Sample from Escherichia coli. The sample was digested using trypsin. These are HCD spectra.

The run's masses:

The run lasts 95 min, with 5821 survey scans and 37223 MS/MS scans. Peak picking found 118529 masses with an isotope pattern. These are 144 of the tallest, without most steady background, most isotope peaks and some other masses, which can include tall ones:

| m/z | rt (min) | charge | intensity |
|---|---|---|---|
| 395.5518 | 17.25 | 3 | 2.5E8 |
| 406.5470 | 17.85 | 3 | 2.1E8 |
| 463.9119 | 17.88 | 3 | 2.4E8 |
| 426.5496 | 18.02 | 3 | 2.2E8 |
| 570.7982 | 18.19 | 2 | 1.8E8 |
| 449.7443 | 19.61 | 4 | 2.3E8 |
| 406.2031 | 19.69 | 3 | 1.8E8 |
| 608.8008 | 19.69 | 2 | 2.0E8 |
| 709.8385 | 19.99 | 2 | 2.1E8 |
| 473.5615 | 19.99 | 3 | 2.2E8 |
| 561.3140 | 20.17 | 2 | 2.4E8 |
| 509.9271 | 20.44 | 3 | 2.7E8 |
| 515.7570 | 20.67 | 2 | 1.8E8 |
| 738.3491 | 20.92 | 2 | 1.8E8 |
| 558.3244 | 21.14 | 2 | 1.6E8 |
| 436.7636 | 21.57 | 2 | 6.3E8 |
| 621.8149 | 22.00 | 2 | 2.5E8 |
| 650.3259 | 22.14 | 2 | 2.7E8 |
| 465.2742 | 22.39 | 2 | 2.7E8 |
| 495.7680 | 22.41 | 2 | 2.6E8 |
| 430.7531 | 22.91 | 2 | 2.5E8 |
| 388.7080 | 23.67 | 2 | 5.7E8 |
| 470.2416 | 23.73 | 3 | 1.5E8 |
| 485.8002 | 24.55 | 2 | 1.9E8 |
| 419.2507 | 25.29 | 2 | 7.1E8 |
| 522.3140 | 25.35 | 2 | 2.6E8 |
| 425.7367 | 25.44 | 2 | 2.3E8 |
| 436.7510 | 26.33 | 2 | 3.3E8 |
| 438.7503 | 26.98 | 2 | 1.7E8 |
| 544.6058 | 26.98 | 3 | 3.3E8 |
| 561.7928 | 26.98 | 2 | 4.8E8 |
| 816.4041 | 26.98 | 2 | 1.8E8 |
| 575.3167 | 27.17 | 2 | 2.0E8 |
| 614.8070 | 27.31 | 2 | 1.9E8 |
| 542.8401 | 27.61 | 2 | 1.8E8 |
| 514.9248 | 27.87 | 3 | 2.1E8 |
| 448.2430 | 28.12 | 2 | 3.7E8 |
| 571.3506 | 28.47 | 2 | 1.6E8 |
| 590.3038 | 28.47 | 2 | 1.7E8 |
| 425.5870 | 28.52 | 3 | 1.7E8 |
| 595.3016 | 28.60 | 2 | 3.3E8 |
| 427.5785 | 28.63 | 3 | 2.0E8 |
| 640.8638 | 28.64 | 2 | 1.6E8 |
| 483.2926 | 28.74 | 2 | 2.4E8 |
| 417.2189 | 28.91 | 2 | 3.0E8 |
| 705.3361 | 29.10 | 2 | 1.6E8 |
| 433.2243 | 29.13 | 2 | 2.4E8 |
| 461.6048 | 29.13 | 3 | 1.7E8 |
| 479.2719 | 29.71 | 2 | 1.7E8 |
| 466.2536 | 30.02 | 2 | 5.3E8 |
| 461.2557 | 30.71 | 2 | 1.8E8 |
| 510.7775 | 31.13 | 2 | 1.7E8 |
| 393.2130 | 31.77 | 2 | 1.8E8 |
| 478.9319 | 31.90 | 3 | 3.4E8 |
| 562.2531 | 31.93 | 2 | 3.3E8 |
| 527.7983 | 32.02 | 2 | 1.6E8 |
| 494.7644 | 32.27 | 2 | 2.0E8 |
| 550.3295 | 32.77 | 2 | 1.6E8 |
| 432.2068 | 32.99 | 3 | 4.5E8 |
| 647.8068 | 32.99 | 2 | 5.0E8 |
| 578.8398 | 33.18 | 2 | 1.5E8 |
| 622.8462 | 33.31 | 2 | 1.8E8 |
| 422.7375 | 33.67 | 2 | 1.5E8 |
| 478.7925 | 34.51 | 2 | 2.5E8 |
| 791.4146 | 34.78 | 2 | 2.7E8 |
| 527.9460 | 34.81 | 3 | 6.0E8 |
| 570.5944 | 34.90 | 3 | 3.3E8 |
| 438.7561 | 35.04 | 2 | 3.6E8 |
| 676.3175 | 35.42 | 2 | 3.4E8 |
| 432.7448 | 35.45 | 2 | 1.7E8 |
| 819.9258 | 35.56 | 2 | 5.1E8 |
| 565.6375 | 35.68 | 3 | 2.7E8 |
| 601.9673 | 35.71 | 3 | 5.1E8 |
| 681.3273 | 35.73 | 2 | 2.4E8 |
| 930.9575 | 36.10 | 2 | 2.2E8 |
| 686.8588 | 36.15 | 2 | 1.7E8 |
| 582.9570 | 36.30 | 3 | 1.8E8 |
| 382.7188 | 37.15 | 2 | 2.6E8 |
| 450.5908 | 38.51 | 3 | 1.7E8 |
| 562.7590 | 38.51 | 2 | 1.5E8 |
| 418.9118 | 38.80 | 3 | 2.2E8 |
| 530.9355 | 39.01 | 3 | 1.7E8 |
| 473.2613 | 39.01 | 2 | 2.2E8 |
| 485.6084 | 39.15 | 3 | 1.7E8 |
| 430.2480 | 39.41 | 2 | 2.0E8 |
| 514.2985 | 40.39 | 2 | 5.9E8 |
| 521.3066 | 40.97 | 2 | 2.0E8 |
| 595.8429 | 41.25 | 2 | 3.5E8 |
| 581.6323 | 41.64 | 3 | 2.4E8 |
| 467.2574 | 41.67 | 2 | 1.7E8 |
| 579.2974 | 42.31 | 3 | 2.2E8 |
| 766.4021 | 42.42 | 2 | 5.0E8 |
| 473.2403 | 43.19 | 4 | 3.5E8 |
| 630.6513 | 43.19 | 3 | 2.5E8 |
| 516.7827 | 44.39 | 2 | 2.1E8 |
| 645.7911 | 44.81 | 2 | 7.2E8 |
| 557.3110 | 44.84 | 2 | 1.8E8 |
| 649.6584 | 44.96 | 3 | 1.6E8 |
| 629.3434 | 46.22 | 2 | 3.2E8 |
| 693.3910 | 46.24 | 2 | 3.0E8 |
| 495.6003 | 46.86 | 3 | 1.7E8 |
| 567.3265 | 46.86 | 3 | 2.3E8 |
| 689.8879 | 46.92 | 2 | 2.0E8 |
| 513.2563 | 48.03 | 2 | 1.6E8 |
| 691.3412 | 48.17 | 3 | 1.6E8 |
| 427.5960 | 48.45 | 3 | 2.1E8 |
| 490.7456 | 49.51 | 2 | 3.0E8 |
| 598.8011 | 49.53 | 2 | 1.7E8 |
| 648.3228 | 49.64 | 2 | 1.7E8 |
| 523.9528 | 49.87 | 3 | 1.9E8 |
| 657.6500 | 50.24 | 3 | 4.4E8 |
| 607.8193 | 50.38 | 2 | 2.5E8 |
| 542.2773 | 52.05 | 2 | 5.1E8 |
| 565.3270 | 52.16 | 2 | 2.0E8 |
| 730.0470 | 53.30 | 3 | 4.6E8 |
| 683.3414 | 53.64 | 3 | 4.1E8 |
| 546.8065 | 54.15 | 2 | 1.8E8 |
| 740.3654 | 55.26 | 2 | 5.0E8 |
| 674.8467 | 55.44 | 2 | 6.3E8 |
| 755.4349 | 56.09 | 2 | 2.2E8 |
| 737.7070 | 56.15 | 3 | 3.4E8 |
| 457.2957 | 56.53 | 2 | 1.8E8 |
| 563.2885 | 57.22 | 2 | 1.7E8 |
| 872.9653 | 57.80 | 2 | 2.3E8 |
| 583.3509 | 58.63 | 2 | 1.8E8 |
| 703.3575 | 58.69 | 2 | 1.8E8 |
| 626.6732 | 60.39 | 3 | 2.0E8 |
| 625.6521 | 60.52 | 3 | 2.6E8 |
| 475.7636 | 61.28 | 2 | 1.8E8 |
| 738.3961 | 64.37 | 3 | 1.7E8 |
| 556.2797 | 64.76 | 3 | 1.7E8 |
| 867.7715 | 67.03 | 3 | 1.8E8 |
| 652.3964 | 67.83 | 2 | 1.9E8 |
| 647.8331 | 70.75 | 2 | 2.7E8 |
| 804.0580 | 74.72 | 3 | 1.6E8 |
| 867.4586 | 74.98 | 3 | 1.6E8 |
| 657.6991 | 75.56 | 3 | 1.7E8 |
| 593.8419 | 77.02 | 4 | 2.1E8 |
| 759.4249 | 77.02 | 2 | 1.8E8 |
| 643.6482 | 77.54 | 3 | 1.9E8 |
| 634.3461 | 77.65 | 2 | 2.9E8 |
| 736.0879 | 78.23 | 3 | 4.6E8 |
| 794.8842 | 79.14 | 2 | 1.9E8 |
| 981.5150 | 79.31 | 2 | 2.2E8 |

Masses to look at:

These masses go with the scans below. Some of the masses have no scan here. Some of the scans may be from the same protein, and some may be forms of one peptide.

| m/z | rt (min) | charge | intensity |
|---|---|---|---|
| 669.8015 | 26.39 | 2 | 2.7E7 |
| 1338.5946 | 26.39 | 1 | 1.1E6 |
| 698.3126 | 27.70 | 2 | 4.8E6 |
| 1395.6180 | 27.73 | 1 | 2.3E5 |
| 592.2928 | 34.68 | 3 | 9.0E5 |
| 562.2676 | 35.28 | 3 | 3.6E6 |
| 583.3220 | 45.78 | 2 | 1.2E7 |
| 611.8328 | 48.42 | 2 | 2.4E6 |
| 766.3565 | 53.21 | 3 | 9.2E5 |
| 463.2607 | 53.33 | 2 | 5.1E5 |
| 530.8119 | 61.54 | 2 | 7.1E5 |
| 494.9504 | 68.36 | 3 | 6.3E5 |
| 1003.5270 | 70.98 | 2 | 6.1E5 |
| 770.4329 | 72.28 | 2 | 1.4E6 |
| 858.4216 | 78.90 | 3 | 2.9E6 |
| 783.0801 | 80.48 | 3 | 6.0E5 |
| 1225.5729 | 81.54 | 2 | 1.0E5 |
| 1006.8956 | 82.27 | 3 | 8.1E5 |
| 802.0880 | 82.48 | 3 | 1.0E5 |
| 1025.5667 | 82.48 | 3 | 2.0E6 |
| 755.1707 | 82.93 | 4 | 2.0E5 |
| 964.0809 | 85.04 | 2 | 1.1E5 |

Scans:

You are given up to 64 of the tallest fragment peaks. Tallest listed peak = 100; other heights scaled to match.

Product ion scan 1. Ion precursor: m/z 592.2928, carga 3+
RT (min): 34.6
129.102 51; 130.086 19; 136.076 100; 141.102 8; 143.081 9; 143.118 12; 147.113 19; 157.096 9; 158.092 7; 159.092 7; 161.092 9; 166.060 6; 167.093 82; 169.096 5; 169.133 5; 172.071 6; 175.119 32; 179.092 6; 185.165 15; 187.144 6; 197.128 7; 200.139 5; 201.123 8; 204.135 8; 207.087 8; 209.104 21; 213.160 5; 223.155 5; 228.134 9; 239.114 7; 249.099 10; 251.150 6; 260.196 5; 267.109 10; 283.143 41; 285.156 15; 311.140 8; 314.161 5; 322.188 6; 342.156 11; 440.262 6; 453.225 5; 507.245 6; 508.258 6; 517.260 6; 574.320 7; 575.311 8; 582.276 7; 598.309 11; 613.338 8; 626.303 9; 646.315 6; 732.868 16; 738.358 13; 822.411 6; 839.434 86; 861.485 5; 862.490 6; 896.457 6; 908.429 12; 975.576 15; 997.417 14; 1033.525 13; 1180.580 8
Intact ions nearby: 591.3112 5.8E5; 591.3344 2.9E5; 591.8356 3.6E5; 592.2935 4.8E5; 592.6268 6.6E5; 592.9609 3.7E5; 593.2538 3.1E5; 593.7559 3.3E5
What each peak is: imm(Y) = 136.08; y1-NH3 = 158.09; y1 = 175.12; a2 = 283.14; GVQ internal = 285.16; b2 = 311.14; y8-H2O++ = 508.26; y8++ = 517.26; y9-NH3++ = 582.28; y5 = 613.34; y10-NH3++ = 646.32; y12++ = 732.87; y7-NH3 = 822.41; y7 = 839.43; y8 = 1033.53; y9 = 1180.58
Peptide candidates:
  FYGVQFH[+57.0215]PEVTHTR	weak, 40%
From: GMP synthase [glutamine-hydrolyzing] (guaA, P64295), if the peptide is right

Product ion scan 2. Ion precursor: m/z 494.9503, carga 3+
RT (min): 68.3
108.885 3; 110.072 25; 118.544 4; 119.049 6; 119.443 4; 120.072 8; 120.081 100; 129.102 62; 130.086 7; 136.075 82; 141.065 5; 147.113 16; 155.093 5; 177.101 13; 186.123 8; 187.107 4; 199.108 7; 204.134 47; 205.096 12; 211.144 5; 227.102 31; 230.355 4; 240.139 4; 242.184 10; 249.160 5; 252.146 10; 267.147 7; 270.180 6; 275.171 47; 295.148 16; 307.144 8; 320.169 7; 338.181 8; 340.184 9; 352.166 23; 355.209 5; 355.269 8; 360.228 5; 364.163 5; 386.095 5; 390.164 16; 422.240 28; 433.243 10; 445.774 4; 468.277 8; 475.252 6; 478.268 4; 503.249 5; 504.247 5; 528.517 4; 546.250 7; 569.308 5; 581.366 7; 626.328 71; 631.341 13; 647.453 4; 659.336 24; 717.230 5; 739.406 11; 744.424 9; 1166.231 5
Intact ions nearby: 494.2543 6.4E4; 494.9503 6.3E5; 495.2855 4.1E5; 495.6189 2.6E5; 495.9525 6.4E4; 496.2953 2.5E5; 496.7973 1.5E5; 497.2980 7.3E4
What each peak is: imm(F) = 120.08; y1-H2O = 129.10; y1-NH3 = 130.09; imm(Y) = 136.08; y1 = 147.11; GF-CO internal = 177.10; y2-H2O = 186.12; y2-NH3 = 187.11; PE-CO internal = 199.11; y2 = 204.13; GF internal = 205.10; LP internal = 211.14; PE internal = 227.10; b2 = 242.18; y3 = 275.17; LPE internal = 340.18; GFF internal = 352.17; b3 = 355.27; PEY internal = 390.16; y4 = 422.24; LPEY internal = 503.25; y5 = 569.31; b5 = 581.37; y6 = 626.33; y7 = 739.41; b6 = 744.42
Peptide candidates:
  IKLPEYLGFFAGK	very strong, 99%
From: PTS system glucose-specific EIICB component (ptsG, P69788)

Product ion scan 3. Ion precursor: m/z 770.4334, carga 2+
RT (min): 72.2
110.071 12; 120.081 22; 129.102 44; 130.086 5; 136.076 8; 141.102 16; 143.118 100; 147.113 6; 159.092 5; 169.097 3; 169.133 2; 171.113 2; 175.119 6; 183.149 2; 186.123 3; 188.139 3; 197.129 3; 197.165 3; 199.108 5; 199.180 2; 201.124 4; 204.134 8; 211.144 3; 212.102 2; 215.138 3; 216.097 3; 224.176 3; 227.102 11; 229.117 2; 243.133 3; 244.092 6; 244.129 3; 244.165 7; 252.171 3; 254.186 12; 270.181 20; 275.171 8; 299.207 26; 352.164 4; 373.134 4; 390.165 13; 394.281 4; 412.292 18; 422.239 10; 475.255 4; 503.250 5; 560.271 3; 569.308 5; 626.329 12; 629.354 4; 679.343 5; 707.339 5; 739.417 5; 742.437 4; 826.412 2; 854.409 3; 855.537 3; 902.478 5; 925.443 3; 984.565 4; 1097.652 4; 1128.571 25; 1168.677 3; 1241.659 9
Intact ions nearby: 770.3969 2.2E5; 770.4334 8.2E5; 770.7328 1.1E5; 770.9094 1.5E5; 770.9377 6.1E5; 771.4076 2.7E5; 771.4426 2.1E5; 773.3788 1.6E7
Relative to scan 2, this peptide measures about 57.02 Da heavier. Recurring here: scan 2's y1, y2, y3, y4, y5, y6 and y7. Shifted by that mass: scan 2's b2 to 299.21, b3 to 412.29.
What each peak is: imm(F) = 120.08; y1-H2O = 129.10; y1-NH3 = 130.09; imm(Y) = 136.08; a1 = 143.12; y1 = 147.11; b1 = 171.11; LP-CO internal = 183.15; y2-H2O = 186.12; PE-CO internal = 199.11; y2 = 204.13; LP internal = 211.14; PE internal = 227.10; y3 = 275.17; b2 = 299.21; GFF internal = 352.16; PEY internal = 390.17; b3-H2O = 394.28; b3 = 412.29; y4 = 422.24; LPEY internal = 503.25; PEYLG internal = 560.27; y5 = 569.31; y6 = 626.33; PEYLGF internal = 707.34; y7 = 739.42; y8 = 902.48; y10 = 1128.57; y11 = 1241.66
Peptide candidates:
  [+57.0215]-IKLPEYLGFFAGK	strong, 90%
From: PTS system glucose-specific EIICB component (ptsG, P69788)

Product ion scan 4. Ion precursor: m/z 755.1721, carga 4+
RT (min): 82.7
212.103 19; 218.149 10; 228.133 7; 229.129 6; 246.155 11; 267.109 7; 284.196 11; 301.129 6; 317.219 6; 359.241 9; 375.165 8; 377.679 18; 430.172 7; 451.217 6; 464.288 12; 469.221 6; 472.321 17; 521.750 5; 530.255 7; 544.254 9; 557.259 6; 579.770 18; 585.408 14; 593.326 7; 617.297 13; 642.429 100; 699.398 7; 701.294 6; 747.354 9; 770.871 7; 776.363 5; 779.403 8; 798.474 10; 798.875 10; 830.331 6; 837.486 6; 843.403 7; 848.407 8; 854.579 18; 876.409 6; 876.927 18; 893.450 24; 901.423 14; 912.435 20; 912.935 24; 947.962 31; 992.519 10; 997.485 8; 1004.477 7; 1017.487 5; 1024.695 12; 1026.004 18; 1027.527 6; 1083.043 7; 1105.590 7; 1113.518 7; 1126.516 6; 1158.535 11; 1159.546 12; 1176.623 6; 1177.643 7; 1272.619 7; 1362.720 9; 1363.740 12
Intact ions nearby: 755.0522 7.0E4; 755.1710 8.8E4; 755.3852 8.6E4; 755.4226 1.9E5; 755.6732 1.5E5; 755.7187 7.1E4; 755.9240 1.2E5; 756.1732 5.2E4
What each peak is: GIG internal = 228.13; y2-NH3 = 229.13; y2 = 246.16; HE internal = 267.11; LGL internal = 284.20; y3 = 359.24; PWQG internal = 469.22; y4 = 472.32; y5 = 585.41; y6 = 642.43; b6 = 701.29; b14++ = 798.88; b7 = 830.33; b15++ = 848.41; y8 = 854.58; b16++ = 876.93; b17++ = 912.44; b17++ 13C = 912.94; b18++ = 947.96; b19++ = 997.49; b20-NH3++ = 1017.49; y10 = 1024.70; b20++ = 1026.00
Peptide candidates:
  ADDYVHEKPWQGIGVGAAVGLVLGLLLAR	very strong, 99%
From: Protein ElaB (elaB, P0AEH7)

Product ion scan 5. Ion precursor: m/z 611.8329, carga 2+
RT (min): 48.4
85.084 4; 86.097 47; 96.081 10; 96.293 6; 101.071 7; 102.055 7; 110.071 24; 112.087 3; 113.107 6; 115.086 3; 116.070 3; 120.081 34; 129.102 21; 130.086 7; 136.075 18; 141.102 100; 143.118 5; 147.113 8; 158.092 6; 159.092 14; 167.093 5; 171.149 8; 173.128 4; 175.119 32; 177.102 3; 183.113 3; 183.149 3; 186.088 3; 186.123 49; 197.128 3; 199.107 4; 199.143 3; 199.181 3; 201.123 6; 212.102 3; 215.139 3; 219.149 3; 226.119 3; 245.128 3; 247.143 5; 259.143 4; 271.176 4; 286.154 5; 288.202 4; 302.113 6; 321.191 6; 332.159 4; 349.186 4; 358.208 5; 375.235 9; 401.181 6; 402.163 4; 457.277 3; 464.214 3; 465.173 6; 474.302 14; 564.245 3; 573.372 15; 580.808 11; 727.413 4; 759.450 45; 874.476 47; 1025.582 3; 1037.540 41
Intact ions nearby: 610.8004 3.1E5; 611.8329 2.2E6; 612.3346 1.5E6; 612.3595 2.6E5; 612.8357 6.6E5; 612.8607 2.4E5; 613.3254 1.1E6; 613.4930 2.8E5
What each peak is: imm(L/I) = 86.10; imm(R-NH3) = 112.09; imm(Y) = 136.08; y1-NH3 = 158.09; imm(W) = 159.09; VV-CO internal = 171.15; SL-CO internal = 173.13; y1 = 175.12; SL-H2O internal = 183.11; b1 = 186.12; VV internal = 199.14; SL internal = 201.12; y2-NH3 = 271.18; WV internal = 286.15; y2 = 288.20; DW internal = 302.11; a2 = 321.19; b2-NH3 = 332.16; b2 = 349.19; y3-NH3 = 358.21; y3 = 375.24; DWV internal = 401.18; y4-NH3 = 457.28; b3 = 464.21; YDW internal = 465.17; y4 = 474.30; YDWV internal = 564.25; y5 = 573.37; y6 = 759.45; y7 = 874.48; y8 = 1037.54
Peptide candidates:
  [+57.0215]-KYDWVVSLR	moderate, 80%
  K[+57.0215]YDWVVSLR	very weak, 10%
Positional isomers that this scan does not fully resolve.
From: GMP synthase [glutamine-hydrolyzing] (guaA, P64295)

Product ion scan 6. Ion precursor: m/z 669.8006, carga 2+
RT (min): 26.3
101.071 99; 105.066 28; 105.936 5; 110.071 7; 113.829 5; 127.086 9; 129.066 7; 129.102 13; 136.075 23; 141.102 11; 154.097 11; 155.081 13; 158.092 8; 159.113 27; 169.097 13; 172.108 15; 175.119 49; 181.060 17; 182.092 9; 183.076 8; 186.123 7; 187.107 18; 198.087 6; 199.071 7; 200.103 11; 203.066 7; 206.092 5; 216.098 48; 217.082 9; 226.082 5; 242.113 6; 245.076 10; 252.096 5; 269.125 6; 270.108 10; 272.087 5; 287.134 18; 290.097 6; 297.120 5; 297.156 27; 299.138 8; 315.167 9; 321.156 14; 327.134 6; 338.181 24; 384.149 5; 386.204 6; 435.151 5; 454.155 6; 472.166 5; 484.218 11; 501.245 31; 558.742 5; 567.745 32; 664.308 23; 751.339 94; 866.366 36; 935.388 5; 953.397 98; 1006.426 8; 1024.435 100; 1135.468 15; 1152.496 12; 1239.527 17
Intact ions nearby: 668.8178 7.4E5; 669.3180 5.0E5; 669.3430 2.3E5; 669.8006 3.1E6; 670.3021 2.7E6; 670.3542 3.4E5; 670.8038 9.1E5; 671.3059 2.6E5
What each peak is: imm(Q) = 101.07; imm(Y) = 136.08; y1-NH3 = 158.09; a2 = 159.11; b2-H2O = 169.10; QA-CO internal = 172.11; y1 = 175.12; b2 = 187.11; SQ-H2O internal = 198.09; QA internal = 200.10; SD internal = 203.07; SQ internal = 216.10; SQA-H2O internal = 269.13; SDS-H2O internal = 272.09; SQA internal = 287.13; SDS internal = 290.10; b3-H2O = 297.16; YY-CO internal = 299.14; b3 = 315.17; y2-NH3 = 321.16; YY internal = 327.13; y2 = 338.18; b4 = 386.20; y3-NH3 = 484.22; y3 = 501.25; y9-H2O++ = 567.75; y4 = 664.31; y5 = 751.34; y6 = 866.37; y7-H2O = 935.39; y7 = 953.40; y8-H2O = 1006.43; y8 = 1024.44; y9-NH3 = 1135.47; y9 = 1152.50; y10 = 1239.53
Peptide candidates:
  VSQASDSYYYR	very strong, 99%
From: Protein ElaB (elaB, P0AEH7)

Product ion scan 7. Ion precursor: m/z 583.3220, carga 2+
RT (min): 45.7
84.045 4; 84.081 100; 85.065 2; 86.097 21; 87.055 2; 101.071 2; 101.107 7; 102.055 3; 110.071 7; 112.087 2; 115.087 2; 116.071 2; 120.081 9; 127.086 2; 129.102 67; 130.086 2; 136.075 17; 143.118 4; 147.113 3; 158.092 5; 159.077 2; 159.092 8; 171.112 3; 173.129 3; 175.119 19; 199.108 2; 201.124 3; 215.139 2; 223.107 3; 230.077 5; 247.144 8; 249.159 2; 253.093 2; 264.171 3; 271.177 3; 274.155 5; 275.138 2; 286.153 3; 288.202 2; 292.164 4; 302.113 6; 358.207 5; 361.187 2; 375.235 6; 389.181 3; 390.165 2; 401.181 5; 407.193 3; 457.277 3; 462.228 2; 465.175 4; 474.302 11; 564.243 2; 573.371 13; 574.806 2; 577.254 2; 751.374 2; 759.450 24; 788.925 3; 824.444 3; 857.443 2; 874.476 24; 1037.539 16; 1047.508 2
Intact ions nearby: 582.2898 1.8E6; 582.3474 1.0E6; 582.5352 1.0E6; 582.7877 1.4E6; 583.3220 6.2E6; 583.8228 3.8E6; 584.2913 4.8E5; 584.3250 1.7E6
What each peak is: imm(K-NH3) = 84.08; imm(L/I) = 86.10; a1 = 101.11; imm(R-NH3) = 112.09; imm(Y) = 136.08; y1-NH3 = 158.09; imm(W) = 159.09; SL-CO internal = 173.13; y1 = 175.12; SL internal = 201.12; a2 = 264.17; y2-NH3 = 271.18; b2-H2O = 274.16; b2-NH3 = 275.14; WV internal = 286.15; y2 = 288.20; b2 = 292.16; DW internal = 302.11; y3-NH3 = 358.21; y3 = 375.24; b3-H2O = 389.18; b3-NH3 = 390.17; DWV internal = 401.18; b3 = 407.19; y4-NH3 = 457.28; YDW internal = 465.18; y4 = 474.30; YDWV internal = 564.24; y5 = 573.37; precursor-NH3++ = 574.81; y6 = 759.45; y7-NH3 = 857.44; y7 = 874.48; y8 = 1037.54
Peptide candidates:
  KYDWVVSLR	very strong, 99%
From: GMP synthase [glutamine-hydrolyzing] (guaA, P64295)

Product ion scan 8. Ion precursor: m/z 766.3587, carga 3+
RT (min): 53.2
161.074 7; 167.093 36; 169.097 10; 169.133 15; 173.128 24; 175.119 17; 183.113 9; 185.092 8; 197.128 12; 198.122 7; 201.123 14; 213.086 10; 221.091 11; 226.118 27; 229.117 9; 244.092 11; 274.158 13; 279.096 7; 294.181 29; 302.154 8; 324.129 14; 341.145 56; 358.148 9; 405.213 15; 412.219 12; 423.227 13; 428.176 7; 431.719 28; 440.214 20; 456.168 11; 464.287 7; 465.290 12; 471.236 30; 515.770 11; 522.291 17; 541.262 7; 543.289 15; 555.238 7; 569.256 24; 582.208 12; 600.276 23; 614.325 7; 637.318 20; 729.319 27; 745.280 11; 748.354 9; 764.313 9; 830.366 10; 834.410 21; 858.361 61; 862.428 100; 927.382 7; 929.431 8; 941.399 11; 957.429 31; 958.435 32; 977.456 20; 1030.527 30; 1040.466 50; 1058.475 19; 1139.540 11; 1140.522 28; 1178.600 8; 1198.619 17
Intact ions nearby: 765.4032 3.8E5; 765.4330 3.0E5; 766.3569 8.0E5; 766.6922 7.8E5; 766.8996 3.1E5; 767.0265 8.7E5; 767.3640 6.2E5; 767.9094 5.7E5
What each peak is: VT-CO internal = 173.13; VT-H2O internal = 183.11; DP-CO internal = 185.09; PQ-CO internal = 198.12; VT internal = 201.12; DP internal = 213.09; PQ internal = 226.12; EV internal = 229.12; QD internal = 244.09; YD internal = 279.10; y2 = 294.18; DPQ internal = 341.15; y3-H2O = 405.21; y3 = 423.23; y7++ = 431.72; PQDV internal = 440.21; DPQD internal = 456.17; b3 = 471.24; y4 = 522.29; PQDVE internal = 569.26; b4 = 600.28; y5 = 637.32; b5 = 729.32; y6-NH3 = 748.35; a6 = 830.37; b6 = 858.36; y7 = 862.43; a7 = 929.43; b7 = 957.43; b7 13C = 958.44; y8 = 977.46; b8-H2O = 1040.47; b8 = 1058.48; b9-H2O = 1139.54; y9 = 1140.52
Peptide candidates:
  [+57.0215]-LYHEEEVTVYDPQDVEFK	weak, 55%
  LYH[+57.0215]EEEVTVYDPQDVEFK	very weak, 15%
Positional isomers that this scan does not fully resolve.
From: 33 kDa chaperonin (hslO, P0A6Y7), if the peptide is right

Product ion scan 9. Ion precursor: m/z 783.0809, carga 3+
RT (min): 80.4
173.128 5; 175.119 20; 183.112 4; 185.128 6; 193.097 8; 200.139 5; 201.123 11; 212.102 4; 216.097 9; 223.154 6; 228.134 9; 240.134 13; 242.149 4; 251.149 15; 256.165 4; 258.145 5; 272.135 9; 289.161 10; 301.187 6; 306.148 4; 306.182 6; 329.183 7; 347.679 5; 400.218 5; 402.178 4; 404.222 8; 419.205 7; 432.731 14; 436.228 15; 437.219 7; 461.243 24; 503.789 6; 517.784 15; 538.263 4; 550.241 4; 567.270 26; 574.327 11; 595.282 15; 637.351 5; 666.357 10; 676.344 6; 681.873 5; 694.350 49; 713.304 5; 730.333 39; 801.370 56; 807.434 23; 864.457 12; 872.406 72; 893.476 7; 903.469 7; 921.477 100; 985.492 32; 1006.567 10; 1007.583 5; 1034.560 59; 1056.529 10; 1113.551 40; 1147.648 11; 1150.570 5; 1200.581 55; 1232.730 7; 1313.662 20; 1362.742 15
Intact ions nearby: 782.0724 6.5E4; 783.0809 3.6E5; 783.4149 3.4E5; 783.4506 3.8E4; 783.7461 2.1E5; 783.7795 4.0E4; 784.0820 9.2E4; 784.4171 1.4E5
What each peak is: IS-CO internal = 173.13; y1 = 175.12; IS-H2O internal = 183.11; LA internal = 185.13; IS internal = 201.12; SGA internal = 216.10; a2 = 223.15; LGG internal = 228.13; TGV-H2O internal = 240.13; GAI internal = 242.15; b2 = 251.15; AIA internal = 256.17; TGV internal = 258.15; y2-NH3 = 272.14; y2 = 289.16; ISGA internal = 329.18; b7++ = 347.68; b8++ = 404.22; b4-H2O = 419.21; b9++ = 432.73; y3 = 436.23; b10++ = 461.24; b11++ = 517.78; b5 = 538.26; y4-NH3 = 550.24; y4 = 567.27; b12++ = 574.33; b6 = 595.28; b14-H2O++ = 637.35; a7 = 666.36; b7-H2O = 676.34; b15++ = 681.87; b7 = 694.35; y5-NH3 = 713.30; y5 = 730.33; y6 = 801.37; b8 = 807.43; b9 = 864.46; y7 = 872.41; a10 = 893.48; b10-H2O = 903.47; b10 = 921.48; y8 = 985.49; a11 = 1006.57; b11 = 1034.56; y9 = 1056.53; y10 = 1113.55; b12 = 1147.65; y11 = 1200.58; y12 = 1313.66; b15 = 1362.74
Peptide candidates:
  HLADTGVLGGIISGAIAAYMFNR	very strong, 99%
From: PTS system glucose-specific EIICB component (ptsG, P69788)

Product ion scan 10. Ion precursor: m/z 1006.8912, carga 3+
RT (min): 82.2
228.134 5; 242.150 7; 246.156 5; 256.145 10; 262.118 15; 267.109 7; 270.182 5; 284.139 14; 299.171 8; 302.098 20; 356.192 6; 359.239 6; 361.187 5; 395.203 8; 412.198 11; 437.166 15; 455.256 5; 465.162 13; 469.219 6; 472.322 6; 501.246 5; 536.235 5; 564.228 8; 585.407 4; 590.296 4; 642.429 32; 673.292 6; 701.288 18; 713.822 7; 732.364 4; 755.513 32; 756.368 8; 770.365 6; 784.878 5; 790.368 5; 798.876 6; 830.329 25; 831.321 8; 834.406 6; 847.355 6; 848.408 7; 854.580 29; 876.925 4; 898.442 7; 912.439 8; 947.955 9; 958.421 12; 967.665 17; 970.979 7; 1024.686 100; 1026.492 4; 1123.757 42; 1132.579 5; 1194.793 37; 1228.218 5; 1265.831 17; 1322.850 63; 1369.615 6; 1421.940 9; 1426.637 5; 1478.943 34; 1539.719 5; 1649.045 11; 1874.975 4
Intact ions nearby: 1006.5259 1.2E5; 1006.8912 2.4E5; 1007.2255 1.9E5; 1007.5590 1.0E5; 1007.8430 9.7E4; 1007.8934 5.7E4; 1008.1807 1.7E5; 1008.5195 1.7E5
What each peak is: GIG internal = 228.13; AAV internal = 242.15; y2 = 246.16; PW-CO internal = 256.15; HE internal = 267.11; IGV internal = 270.18; PW internal = 284.14; QGI internal = 299.17; b3 = 302.10; QGIG internal = 356.19; y3 = 359.24; HEK internal = 395.20; PWQ internal = 412.20; a4 = 437.17; b4 = 465.16; PWQG internal = 469.22; y4 = 472.32; a5 = 536.24; b5 = 564.23; y5 = 585.41; y6 = 642.43; a6 = 673.29; b6 = 701.29; b12++ = 713.82; y7 = 755.51; b13++ = 770.37; b14-NH3++ = 790.37; b14++ = 798.88; b7 = 830.33; b15++ = 848.41; y8 = 854.58; b16++ = 876.93; b17++ = 912.44; b18++ = 947.96; b8 = 958.42; y9 = 967.67; y10 = 1024.69; y11 = 1123.76; y12 = 1194.79; y13 = 1265.83; y14 = 1322.85; b11 = 1369.62; b12 = 1426.64; y16 = 1478.94; b13 = 1539.72; y18 = 1649.05
Peptide candidates:
  ADDYVHEKPWQGIGVGAAVGLVLGLLLAR at M+1	very strong, 99%
From: Protein ElaB (elaB, P0AEH7)

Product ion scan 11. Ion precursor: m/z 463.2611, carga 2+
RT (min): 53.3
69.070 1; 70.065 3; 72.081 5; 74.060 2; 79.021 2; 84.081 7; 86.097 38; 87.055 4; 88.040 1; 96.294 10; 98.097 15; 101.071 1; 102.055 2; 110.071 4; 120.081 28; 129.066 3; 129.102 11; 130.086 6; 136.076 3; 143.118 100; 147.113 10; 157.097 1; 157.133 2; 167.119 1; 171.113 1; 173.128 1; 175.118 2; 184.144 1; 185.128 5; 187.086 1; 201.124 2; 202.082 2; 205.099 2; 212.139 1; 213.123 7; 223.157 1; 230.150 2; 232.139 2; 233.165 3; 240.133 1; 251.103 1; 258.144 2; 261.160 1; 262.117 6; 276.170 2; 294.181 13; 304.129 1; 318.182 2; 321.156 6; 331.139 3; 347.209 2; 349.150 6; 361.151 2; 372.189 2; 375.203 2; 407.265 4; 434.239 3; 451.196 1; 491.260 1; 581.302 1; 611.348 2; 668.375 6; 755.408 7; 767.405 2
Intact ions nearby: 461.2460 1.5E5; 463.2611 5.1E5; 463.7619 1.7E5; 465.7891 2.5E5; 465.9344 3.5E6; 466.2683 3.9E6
What each peak is: imm(K-NH3) = 84.08; imm(L/I) = 86.10; imm(F) = 120.08; y1-H2O = 129.10; y1-NH3 = 130.09; a1 = 143.12; y1 = 147.11; b1 = 171.11; SGG internal = 202.08; a2 = 230.15; FL-CO internal = 233.17; b2-H2O = 240.13; b2 = 258.14; FL internal = 261.16; GGF internal = 262.12; y2-H2O = 276.17; y2 = 294.18; GFL internal = 318.18; SGGF internal = 349.15; b4 = 372.19; GGFL internal = 375.20; y3 = 407.27; y5 = 611.35; y6 = 668.38; y7 = 755.41
Peptide candidates:
  [+57.0215]-LSGGFLFK	strong, 90%
From: PTS system glucose-specific EIICB component (ptsG, P69788)

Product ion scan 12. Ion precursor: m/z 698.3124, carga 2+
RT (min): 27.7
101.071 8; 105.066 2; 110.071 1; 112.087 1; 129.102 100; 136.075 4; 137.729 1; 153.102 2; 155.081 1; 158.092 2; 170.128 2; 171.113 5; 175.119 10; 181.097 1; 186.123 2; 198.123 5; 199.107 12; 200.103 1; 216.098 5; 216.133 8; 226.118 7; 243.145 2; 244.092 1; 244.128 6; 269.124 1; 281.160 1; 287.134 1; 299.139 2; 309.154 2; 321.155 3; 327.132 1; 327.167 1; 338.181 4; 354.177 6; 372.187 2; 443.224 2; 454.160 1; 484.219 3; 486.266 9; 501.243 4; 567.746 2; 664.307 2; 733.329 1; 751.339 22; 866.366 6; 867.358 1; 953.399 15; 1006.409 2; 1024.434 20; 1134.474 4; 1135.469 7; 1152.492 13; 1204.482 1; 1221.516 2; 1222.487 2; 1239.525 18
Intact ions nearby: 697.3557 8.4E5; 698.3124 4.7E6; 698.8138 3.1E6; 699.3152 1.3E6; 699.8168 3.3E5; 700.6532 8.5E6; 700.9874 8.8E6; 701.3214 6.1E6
Relative to scan 6, the neutral mass is about 57.02 Da heavier. Shared peaks include that scan's y3, y4, y5, y6, y7, y8, y9 and y10. Moved by the same mass: scan 6's b2 to 244.13, b3 to 372.19, b4 to 443.22.
What each peak is: imm(Q) = 101.07; imm(R-NH3) = 112.09; a1 = 129.10; imm(Y) = 136.08; y1-NH3 = 158.09; y1 = 175.12; QA internal = 200.10; SQ internal = 216.10; a2 = 216.13; b2-H2O = 226.12; b2 = 244.13; SQA-H2O internal = 269.12; SQA internal = 287.13; YY-CO internal = 299.14; y2-NH3 = 321.16; YY internal = 327.13; y2 = 338.18; b3-H2O = 354.18; b3 = 372.19; b4 = 443.22; y3-NH3 = 484.22; y3 = 501.24; y9-H2O++ = 567.75; y4 = 664.31; y5-H2O = 733.33; y5 = 751.34; y6 = 866.37; y7 = 953.40; y8 = 1024.43; y9-H2O = 1134.47; y9-NH3 = 1135.47; y9 = 1152.49; b10-NH3 = 1204.48; y10 = 1239.53
Peptide candidates:
  [+57.0215]-VSQASDSYYYR	strong, 85%
From: Protein ElaB (elaB, P0AEH7)

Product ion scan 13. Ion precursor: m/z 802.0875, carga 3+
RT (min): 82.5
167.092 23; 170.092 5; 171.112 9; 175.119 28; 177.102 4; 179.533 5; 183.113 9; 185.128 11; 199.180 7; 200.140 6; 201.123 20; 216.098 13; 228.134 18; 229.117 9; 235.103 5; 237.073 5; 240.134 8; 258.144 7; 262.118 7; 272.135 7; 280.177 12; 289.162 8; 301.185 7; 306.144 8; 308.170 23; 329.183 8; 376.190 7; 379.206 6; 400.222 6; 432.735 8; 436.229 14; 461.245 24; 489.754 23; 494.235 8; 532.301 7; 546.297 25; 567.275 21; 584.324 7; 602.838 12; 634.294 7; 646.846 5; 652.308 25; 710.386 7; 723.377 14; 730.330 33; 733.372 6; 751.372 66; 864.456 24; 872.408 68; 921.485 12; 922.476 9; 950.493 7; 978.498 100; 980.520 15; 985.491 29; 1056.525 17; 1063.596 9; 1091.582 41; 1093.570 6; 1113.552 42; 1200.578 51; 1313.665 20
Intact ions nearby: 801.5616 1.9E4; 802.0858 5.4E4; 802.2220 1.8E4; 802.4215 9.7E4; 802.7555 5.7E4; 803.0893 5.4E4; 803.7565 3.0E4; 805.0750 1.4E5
What each peak is: a1 = 167.09; LG internal = 171.11; y1 = 175.12; IS-H2O internal = 183.11; LA internal = 185.13; IS internal = 201.12; SGA internal = 216.10; LGG internal = 228.13; TGV-H2O internal = 240.13; TGV internal = 258.14; FN internal = 262.12; y2-NH3 = 272.14; a2 = 280.18; y2 = 289.16; AAY internal = 306.14; b2 = 308.17; ISGA internal = 329.18; b7++ = 376.19; b3 = 379.21; b8++ = 432.74; y3 = 436.23; b9++ = 461.25; b10++ = 489.75; b4 = 494.24; b11++ = 546.30; y4 = 567.28; b12++ = 602.84; b6-H2O = 634.29; b6 = 652.31; b15++ = 710.39; a7 = 723.38; y5 = 730.33; b7 = 751.37; b8 = 864.46; y7 = 872.41; b9 = 921.49; b10 = 978.50; y8 = 985.49; y9 = 1056.53; b11 = 1091.58; y10 = 1113.55; y11 = 1200.58; y12 = 1313.67
Peptide candidates:
  H[+57.0215]LADTGVLGGIISGAIAAYMFNR	very weak, 35%
  [+57.0215]-HLADTGVLGGIISGAIAAYMFNR	very weak, 35%
Positional isomers that this scan does not fully resolve.
From: PTS system glucose-specific EIICB component (ptsG, P69788), if the peptide is right

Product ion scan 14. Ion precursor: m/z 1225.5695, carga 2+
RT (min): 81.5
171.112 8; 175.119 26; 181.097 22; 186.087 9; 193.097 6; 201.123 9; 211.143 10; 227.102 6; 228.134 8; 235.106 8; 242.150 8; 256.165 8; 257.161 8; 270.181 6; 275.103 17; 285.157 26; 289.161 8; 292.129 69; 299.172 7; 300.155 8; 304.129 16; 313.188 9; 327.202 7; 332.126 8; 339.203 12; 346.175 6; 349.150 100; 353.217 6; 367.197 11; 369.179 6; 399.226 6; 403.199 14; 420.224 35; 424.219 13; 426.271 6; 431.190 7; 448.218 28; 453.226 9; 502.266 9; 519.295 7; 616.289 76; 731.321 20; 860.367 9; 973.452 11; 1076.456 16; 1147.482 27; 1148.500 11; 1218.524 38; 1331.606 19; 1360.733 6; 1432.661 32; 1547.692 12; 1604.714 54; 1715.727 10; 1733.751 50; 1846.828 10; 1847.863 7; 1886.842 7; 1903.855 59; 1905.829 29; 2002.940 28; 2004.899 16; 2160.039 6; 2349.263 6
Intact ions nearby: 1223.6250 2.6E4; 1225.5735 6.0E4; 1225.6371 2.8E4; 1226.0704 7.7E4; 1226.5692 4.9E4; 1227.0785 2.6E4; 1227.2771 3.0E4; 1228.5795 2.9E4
What each peak is: GL internal = 171.11; y1 = 175.12; QG internal = 186.09; GVV internal = 256.17; VGL internal = 270.18; b2-NH3 = 275.10; QGV internal = 285.16; b2 = 292.13; GLE internal = 300.16; GVVG internal = 313.19; b3-NH3 = 332.13; b3 = 349.15; VGLE internal = 399.23; a4 = 420.22; b4-NH3 = 431.19; b4 = 448.22; y3 = 453.23; y4 = 616.29; y5 = 731.32; y6 = 860.37; y7 = 973.45; y8 = 1076.46; y9 = 1147.48; y10 = 1218.52; y11 = 1331.61; y12 = 1432.66; y13 = 1547.69; y14 = 1604.71; y15-H2O = 1715.73; y15 = 1733.75; y16 = 1846.83; y17-NH3 = 1886.84; y17 = 1903.86; y18 = 2002.94
Peptide candidates:
  YQGVVGLEGDTLAACLEDYFMR	very strong, 99%
From: 33 kDa chaperonin (hslO, P0A6Y7)

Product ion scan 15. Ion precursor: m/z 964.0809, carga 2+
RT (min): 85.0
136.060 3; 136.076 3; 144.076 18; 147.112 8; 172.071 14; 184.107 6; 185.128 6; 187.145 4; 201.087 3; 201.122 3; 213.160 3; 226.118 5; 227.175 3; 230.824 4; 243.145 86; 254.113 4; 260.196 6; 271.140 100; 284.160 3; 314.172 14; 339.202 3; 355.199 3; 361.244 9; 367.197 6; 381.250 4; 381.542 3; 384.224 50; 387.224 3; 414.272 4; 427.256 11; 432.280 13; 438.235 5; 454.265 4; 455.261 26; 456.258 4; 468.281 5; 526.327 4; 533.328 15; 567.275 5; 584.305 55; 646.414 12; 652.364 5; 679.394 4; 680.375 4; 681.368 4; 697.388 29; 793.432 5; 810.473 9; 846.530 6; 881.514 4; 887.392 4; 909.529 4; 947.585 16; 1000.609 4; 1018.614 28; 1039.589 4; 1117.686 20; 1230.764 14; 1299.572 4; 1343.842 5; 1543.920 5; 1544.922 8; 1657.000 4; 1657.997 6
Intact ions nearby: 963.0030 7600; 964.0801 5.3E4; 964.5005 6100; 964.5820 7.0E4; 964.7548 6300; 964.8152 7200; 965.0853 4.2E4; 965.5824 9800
What each peak is: a1 = 144.08; y1 = 147.11; b1 = 172.07; LA internal = 185.13; AE internal = 201.09; SL internal = 201.12; VL internal = 213.16; LL internal = 227.18; a2 = 243.15; b2-NH3 = 254.11; y2 = 260.20; b2 = 271.14; LAE internal = 314.17; y3 = 361.24; b3-NH3 = 367.20; b3 = 384.22; LTAT internal = 387.22; y4-H2O = 414.27; LAEL internal = 427.26; y4 = 432.28; b4-NH3 = 438.24; b4 = 455.26; y5 = 533.33; b5-NH3 = 567.28; b5 = 584.31; y6 = 646.41; b6 = 697.39; b7 = 810.47; y8 = 846.53; b8 = 909.53; y9 = 947.59; y10-H2O = 1000.61; y10 = 1018.61; y11 = 1117.69; y12 = 1230.76; y13 = 1343.84; y15 = 1543.92; y15 13C = 1544.92; y16 = 1657.00; y16 13C = 1658.00
Peptide candidates:
  [+57.0215]-NVLAELLVATSLLTATLK	strong, 85%
From: 33 kDa chaperonin (hslO, P0A6Y7)

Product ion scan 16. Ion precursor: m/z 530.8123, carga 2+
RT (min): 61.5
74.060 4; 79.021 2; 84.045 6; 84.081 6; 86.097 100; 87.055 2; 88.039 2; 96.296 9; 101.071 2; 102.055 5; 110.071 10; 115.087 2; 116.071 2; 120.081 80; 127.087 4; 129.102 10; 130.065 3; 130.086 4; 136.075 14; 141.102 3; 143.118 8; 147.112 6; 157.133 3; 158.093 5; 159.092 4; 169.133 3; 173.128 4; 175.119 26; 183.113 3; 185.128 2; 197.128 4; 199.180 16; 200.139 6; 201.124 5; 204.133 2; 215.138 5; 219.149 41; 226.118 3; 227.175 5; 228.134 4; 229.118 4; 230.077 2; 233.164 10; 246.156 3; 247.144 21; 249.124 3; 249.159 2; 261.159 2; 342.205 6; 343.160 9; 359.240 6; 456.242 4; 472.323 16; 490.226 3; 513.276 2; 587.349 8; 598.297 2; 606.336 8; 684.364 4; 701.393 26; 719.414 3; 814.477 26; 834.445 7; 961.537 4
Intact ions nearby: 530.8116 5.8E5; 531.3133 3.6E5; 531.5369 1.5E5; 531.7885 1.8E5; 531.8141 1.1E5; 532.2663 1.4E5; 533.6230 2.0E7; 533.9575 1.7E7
What each peak is: imm(L/I) = 86.10; imm(N) = 87.06; imm(D) = 88.04; imm(F) = 120.08; LA-CO internal = 157.13; y1-NH3 = 158.09; y1 = 175.12; LA internal = 185.13; LL-CO internal = 199.18; IN-CO internal = 200.14; DL-CO internal = 201.12; a2 = 219.15; LL internal = 227.18; IN internal = 228.13; DL internal = 229.12; ND internal = 230.08; FI-CO internal = 233.16; y2 = 246.16; b2 = 247.14; FI internal = 261.16; DLL internal = 342.21; IND internal = 343.16; y3 = 359.24; INDL internal = 456.24; y4 = 472.32; FIND internal = 490.23; y5 = 587.35; b6-H2O = 684.36; y6 = 701.39; y7 = 814.48; y8 = 961.54
Peptide candidates:
  VFINDLLAR	very strong, 99%
From: DNA primase (dnaG, P0ABS6)

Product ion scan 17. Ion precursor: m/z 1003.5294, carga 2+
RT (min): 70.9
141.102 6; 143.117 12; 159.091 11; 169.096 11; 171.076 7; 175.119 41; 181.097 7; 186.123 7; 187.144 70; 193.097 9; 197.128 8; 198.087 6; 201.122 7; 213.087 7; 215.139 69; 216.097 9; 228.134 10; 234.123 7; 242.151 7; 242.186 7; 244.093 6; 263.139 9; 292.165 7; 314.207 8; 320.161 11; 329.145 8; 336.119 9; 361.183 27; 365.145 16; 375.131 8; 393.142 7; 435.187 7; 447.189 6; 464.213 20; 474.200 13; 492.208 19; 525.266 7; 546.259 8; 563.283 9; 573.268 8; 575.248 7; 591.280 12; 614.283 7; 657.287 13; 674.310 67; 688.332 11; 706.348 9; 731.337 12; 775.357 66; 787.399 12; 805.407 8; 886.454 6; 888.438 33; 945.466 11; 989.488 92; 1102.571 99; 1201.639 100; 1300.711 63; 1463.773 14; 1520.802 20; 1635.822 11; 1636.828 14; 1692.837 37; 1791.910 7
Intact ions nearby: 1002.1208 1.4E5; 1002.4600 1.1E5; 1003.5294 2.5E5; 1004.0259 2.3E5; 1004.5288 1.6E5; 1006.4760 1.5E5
What each peak is: y1 = 175.12; a2 = 187.14; b2-H2O = 197.13; b2 = 215.14; YV internal = 263.14; b3 = 314.21; GYV internal = 320.16; VGN[+0.9840]G internal = 329.15; N[+0.9840]GY internal = 336.12; y3 = 361.18; GN[+0.9840]GY internal = 393.14; N[+0.9840]GYV internal = 435.19; b6-H2O = 525.27; y6-NH3 = 657.29; y6 = 674.31; b7-H2O = 688.33; y7 = 775.36; b8-H2O = 787.40; b8 = 805.41; y8 = 888.44; y9 = 989.49; y10 = 1102.57; y11 = 1201.64; y12 = 1300.71; y13 = 1463.77; y14 = 1520.80; y15 = 1635.82; y15 13C = 1636.83; y16 = 1692.84; y17 = 1791.91
Peptide candidates:
  TLVGN[+0.9840]GYVVITITPSEGER	very strong, 99%
From: 33 kDa chaperonin (hslO, P0A6Y7)

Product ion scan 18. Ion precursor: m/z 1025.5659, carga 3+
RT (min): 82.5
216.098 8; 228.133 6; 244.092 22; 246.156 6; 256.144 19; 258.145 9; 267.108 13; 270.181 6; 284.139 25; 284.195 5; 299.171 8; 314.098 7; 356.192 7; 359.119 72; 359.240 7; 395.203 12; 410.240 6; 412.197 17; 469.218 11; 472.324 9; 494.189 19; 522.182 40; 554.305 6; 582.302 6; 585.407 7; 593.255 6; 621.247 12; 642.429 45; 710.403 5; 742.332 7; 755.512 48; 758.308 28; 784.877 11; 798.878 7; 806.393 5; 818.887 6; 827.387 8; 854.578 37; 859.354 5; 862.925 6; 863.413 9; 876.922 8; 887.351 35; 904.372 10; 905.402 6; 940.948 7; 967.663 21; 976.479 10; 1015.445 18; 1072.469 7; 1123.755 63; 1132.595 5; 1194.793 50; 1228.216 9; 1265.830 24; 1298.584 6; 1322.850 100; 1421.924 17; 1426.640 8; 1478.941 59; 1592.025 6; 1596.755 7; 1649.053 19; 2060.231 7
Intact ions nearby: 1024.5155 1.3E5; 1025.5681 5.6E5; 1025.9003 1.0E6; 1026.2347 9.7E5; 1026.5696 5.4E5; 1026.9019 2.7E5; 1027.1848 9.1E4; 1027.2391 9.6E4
Compared with scan 4, the neutral mass is about 57.02 Da heavier. The peaks in common include that scan's y2, y3, y4, y5, y6 and y8. Shifted by that mass, divided by the ion's charge: that scan's b6 to 758.31, b7 to 887.35, b14++ to 827.39, b15++ to 876.92, b17++ to 940.95.
What each peak is: a2 = 216.10; GIG internal = 228.13; b2 = 244.09; y2 = 246.16; PW-CO internal = 256.14; EK internal = 258.15; HE internal = 267.11; IGV internal = 270.18; PW internal = 284.14; LGL internal = 284.20; QGI internal = 299.17; QGIG internal = 356.19; b3 = 359.12; y3 = 359.24; HEK internal = 395.20; PWQ internal = 412.20; PWQG internal = 469.22; y4 = 472.32; a4 = 494.19; b4 = 522.18; PWQGI internal = 582.30; y5 = 585.41; a5 = 593.26; b5 = 621.25; y6 = 642.43; b12++ = 742.33; y7 = 755.51; b6 = 758.31; b13++ = 798.88; b14++ = 827.39; y8 = 854.58; a7 = 859.35; b15++ = 876.92; b7 = 887.35; b17++ = 940.95; y9 = 967.66; b8 = 1015.45; y11 = 1123.76; y12 = 1194.79; y13 = 1265.83; b10 = 1298.58; y14 = 1322.85; y15 = 1421.92; b11 = 1426.64; y16 = 1478.94; y17 = 1592.03; b13 = 1596.76; y18 = 1649.05; y21 = 2060.23
Peptide candidates:
  [+57.0215]-ADDYVHEKPWQGIGVGAAVGLVLGLLLAR	moderate, 75%
From: Protein ElaB (elaB, P0AEH7), if the peptide is right

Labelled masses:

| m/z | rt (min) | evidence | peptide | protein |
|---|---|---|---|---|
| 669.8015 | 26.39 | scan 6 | VSQASDSYYYR | elaB |
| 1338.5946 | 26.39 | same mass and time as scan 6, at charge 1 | VSQASDSYYYR | elaB |
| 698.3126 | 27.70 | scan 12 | [+57.0215]-VSQASDSYYYR | elaB |
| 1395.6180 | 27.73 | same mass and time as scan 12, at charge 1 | [+57.0215]-VSQASDSYYYR | elaB |
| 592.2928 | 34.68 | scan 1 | FYGVQFH[+57.0215]PEVTHTR (only a guess) | guaA, if the peptide is right |
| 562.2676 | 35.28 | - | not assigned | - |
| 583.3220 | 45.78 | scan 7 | KYDWVVSLR | guaA |
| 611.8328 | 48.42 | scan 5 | [+57.0215]-KYDWVVSLR (site uncertain) | guaA |
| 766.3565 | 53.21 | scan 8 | [+57.0215]-LYHEEEVTVYDPQDVEFK (uncertain) | hslO, if the peptide is right |
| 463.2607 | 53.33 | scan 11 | [+57.0215]-LSGGFLFK | ptsG |
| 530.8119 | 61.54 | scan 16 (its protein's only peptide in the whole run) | VFINDLLAR | dnaG (rests on one peptide) |
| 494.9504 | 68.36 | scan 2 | IKLPEYLGFFAGK | ptsG |
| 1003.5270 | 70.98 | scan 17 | TLVGN[+0.9840]GYVVITITPSEGER | hslO |
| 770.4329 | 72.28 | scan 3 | [+57.0215]-IKLPEYLGFFAGK | ptsG |
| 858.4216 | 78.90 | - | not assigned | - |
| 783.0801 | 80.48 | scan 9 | HLADTGVLGGIISGAIAAYMFNR | ptsG |
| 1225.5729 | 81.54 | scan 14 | YQGVVGLEGDTLAACLEDYFMR | hslO |
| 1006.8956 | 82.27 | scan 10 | ADDYVHEKPWQGIGVGAAVGLVLGLLLAR at M+1 | elaB |
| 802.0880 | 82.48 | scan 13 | H[+57.0215]LADTGVLGGIISGAIAAYMFNR (only a guess) | ptsG, if the peptide is right |
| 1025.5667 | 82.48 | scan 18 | [+57.0215]-ADDYVHEKPWQGIGVGAAVGLVLGLLLAR (uncertain) | elaB, if the peptide is right |
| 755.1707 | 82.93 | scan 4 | ADDYVHEKPWQGIGVGAAVGLVLGLLLAR | elaB |
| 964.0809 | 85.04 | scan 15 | [+57.0215]-NVLAELLVATSLLTATLK | hslO |

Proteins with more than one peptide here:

- Scans 2, 3, 9 and 11: 3 peptides of PTS system glucose-specific EIICB component (ptsG, P69788). These scans cover residues 112-134, 138-150 and 250-257 of its 477 residues. Scan 13 may belong here too.
- Scans 4, 6, 10 and 12: 2 peptides of Protein ElaB (elaB, P0AEH7). These scans cover residues 54-64 and 72-100 of its 101 residues. Scan 18 may belong here too.
- Scans 14, 15 and 17: 3 peptides of 33 kDa chaperonin (hslO, P0A6Y7). These scans cover residues 43-60 and 106-146 of its 292 residues. Scan 8 may belong here too.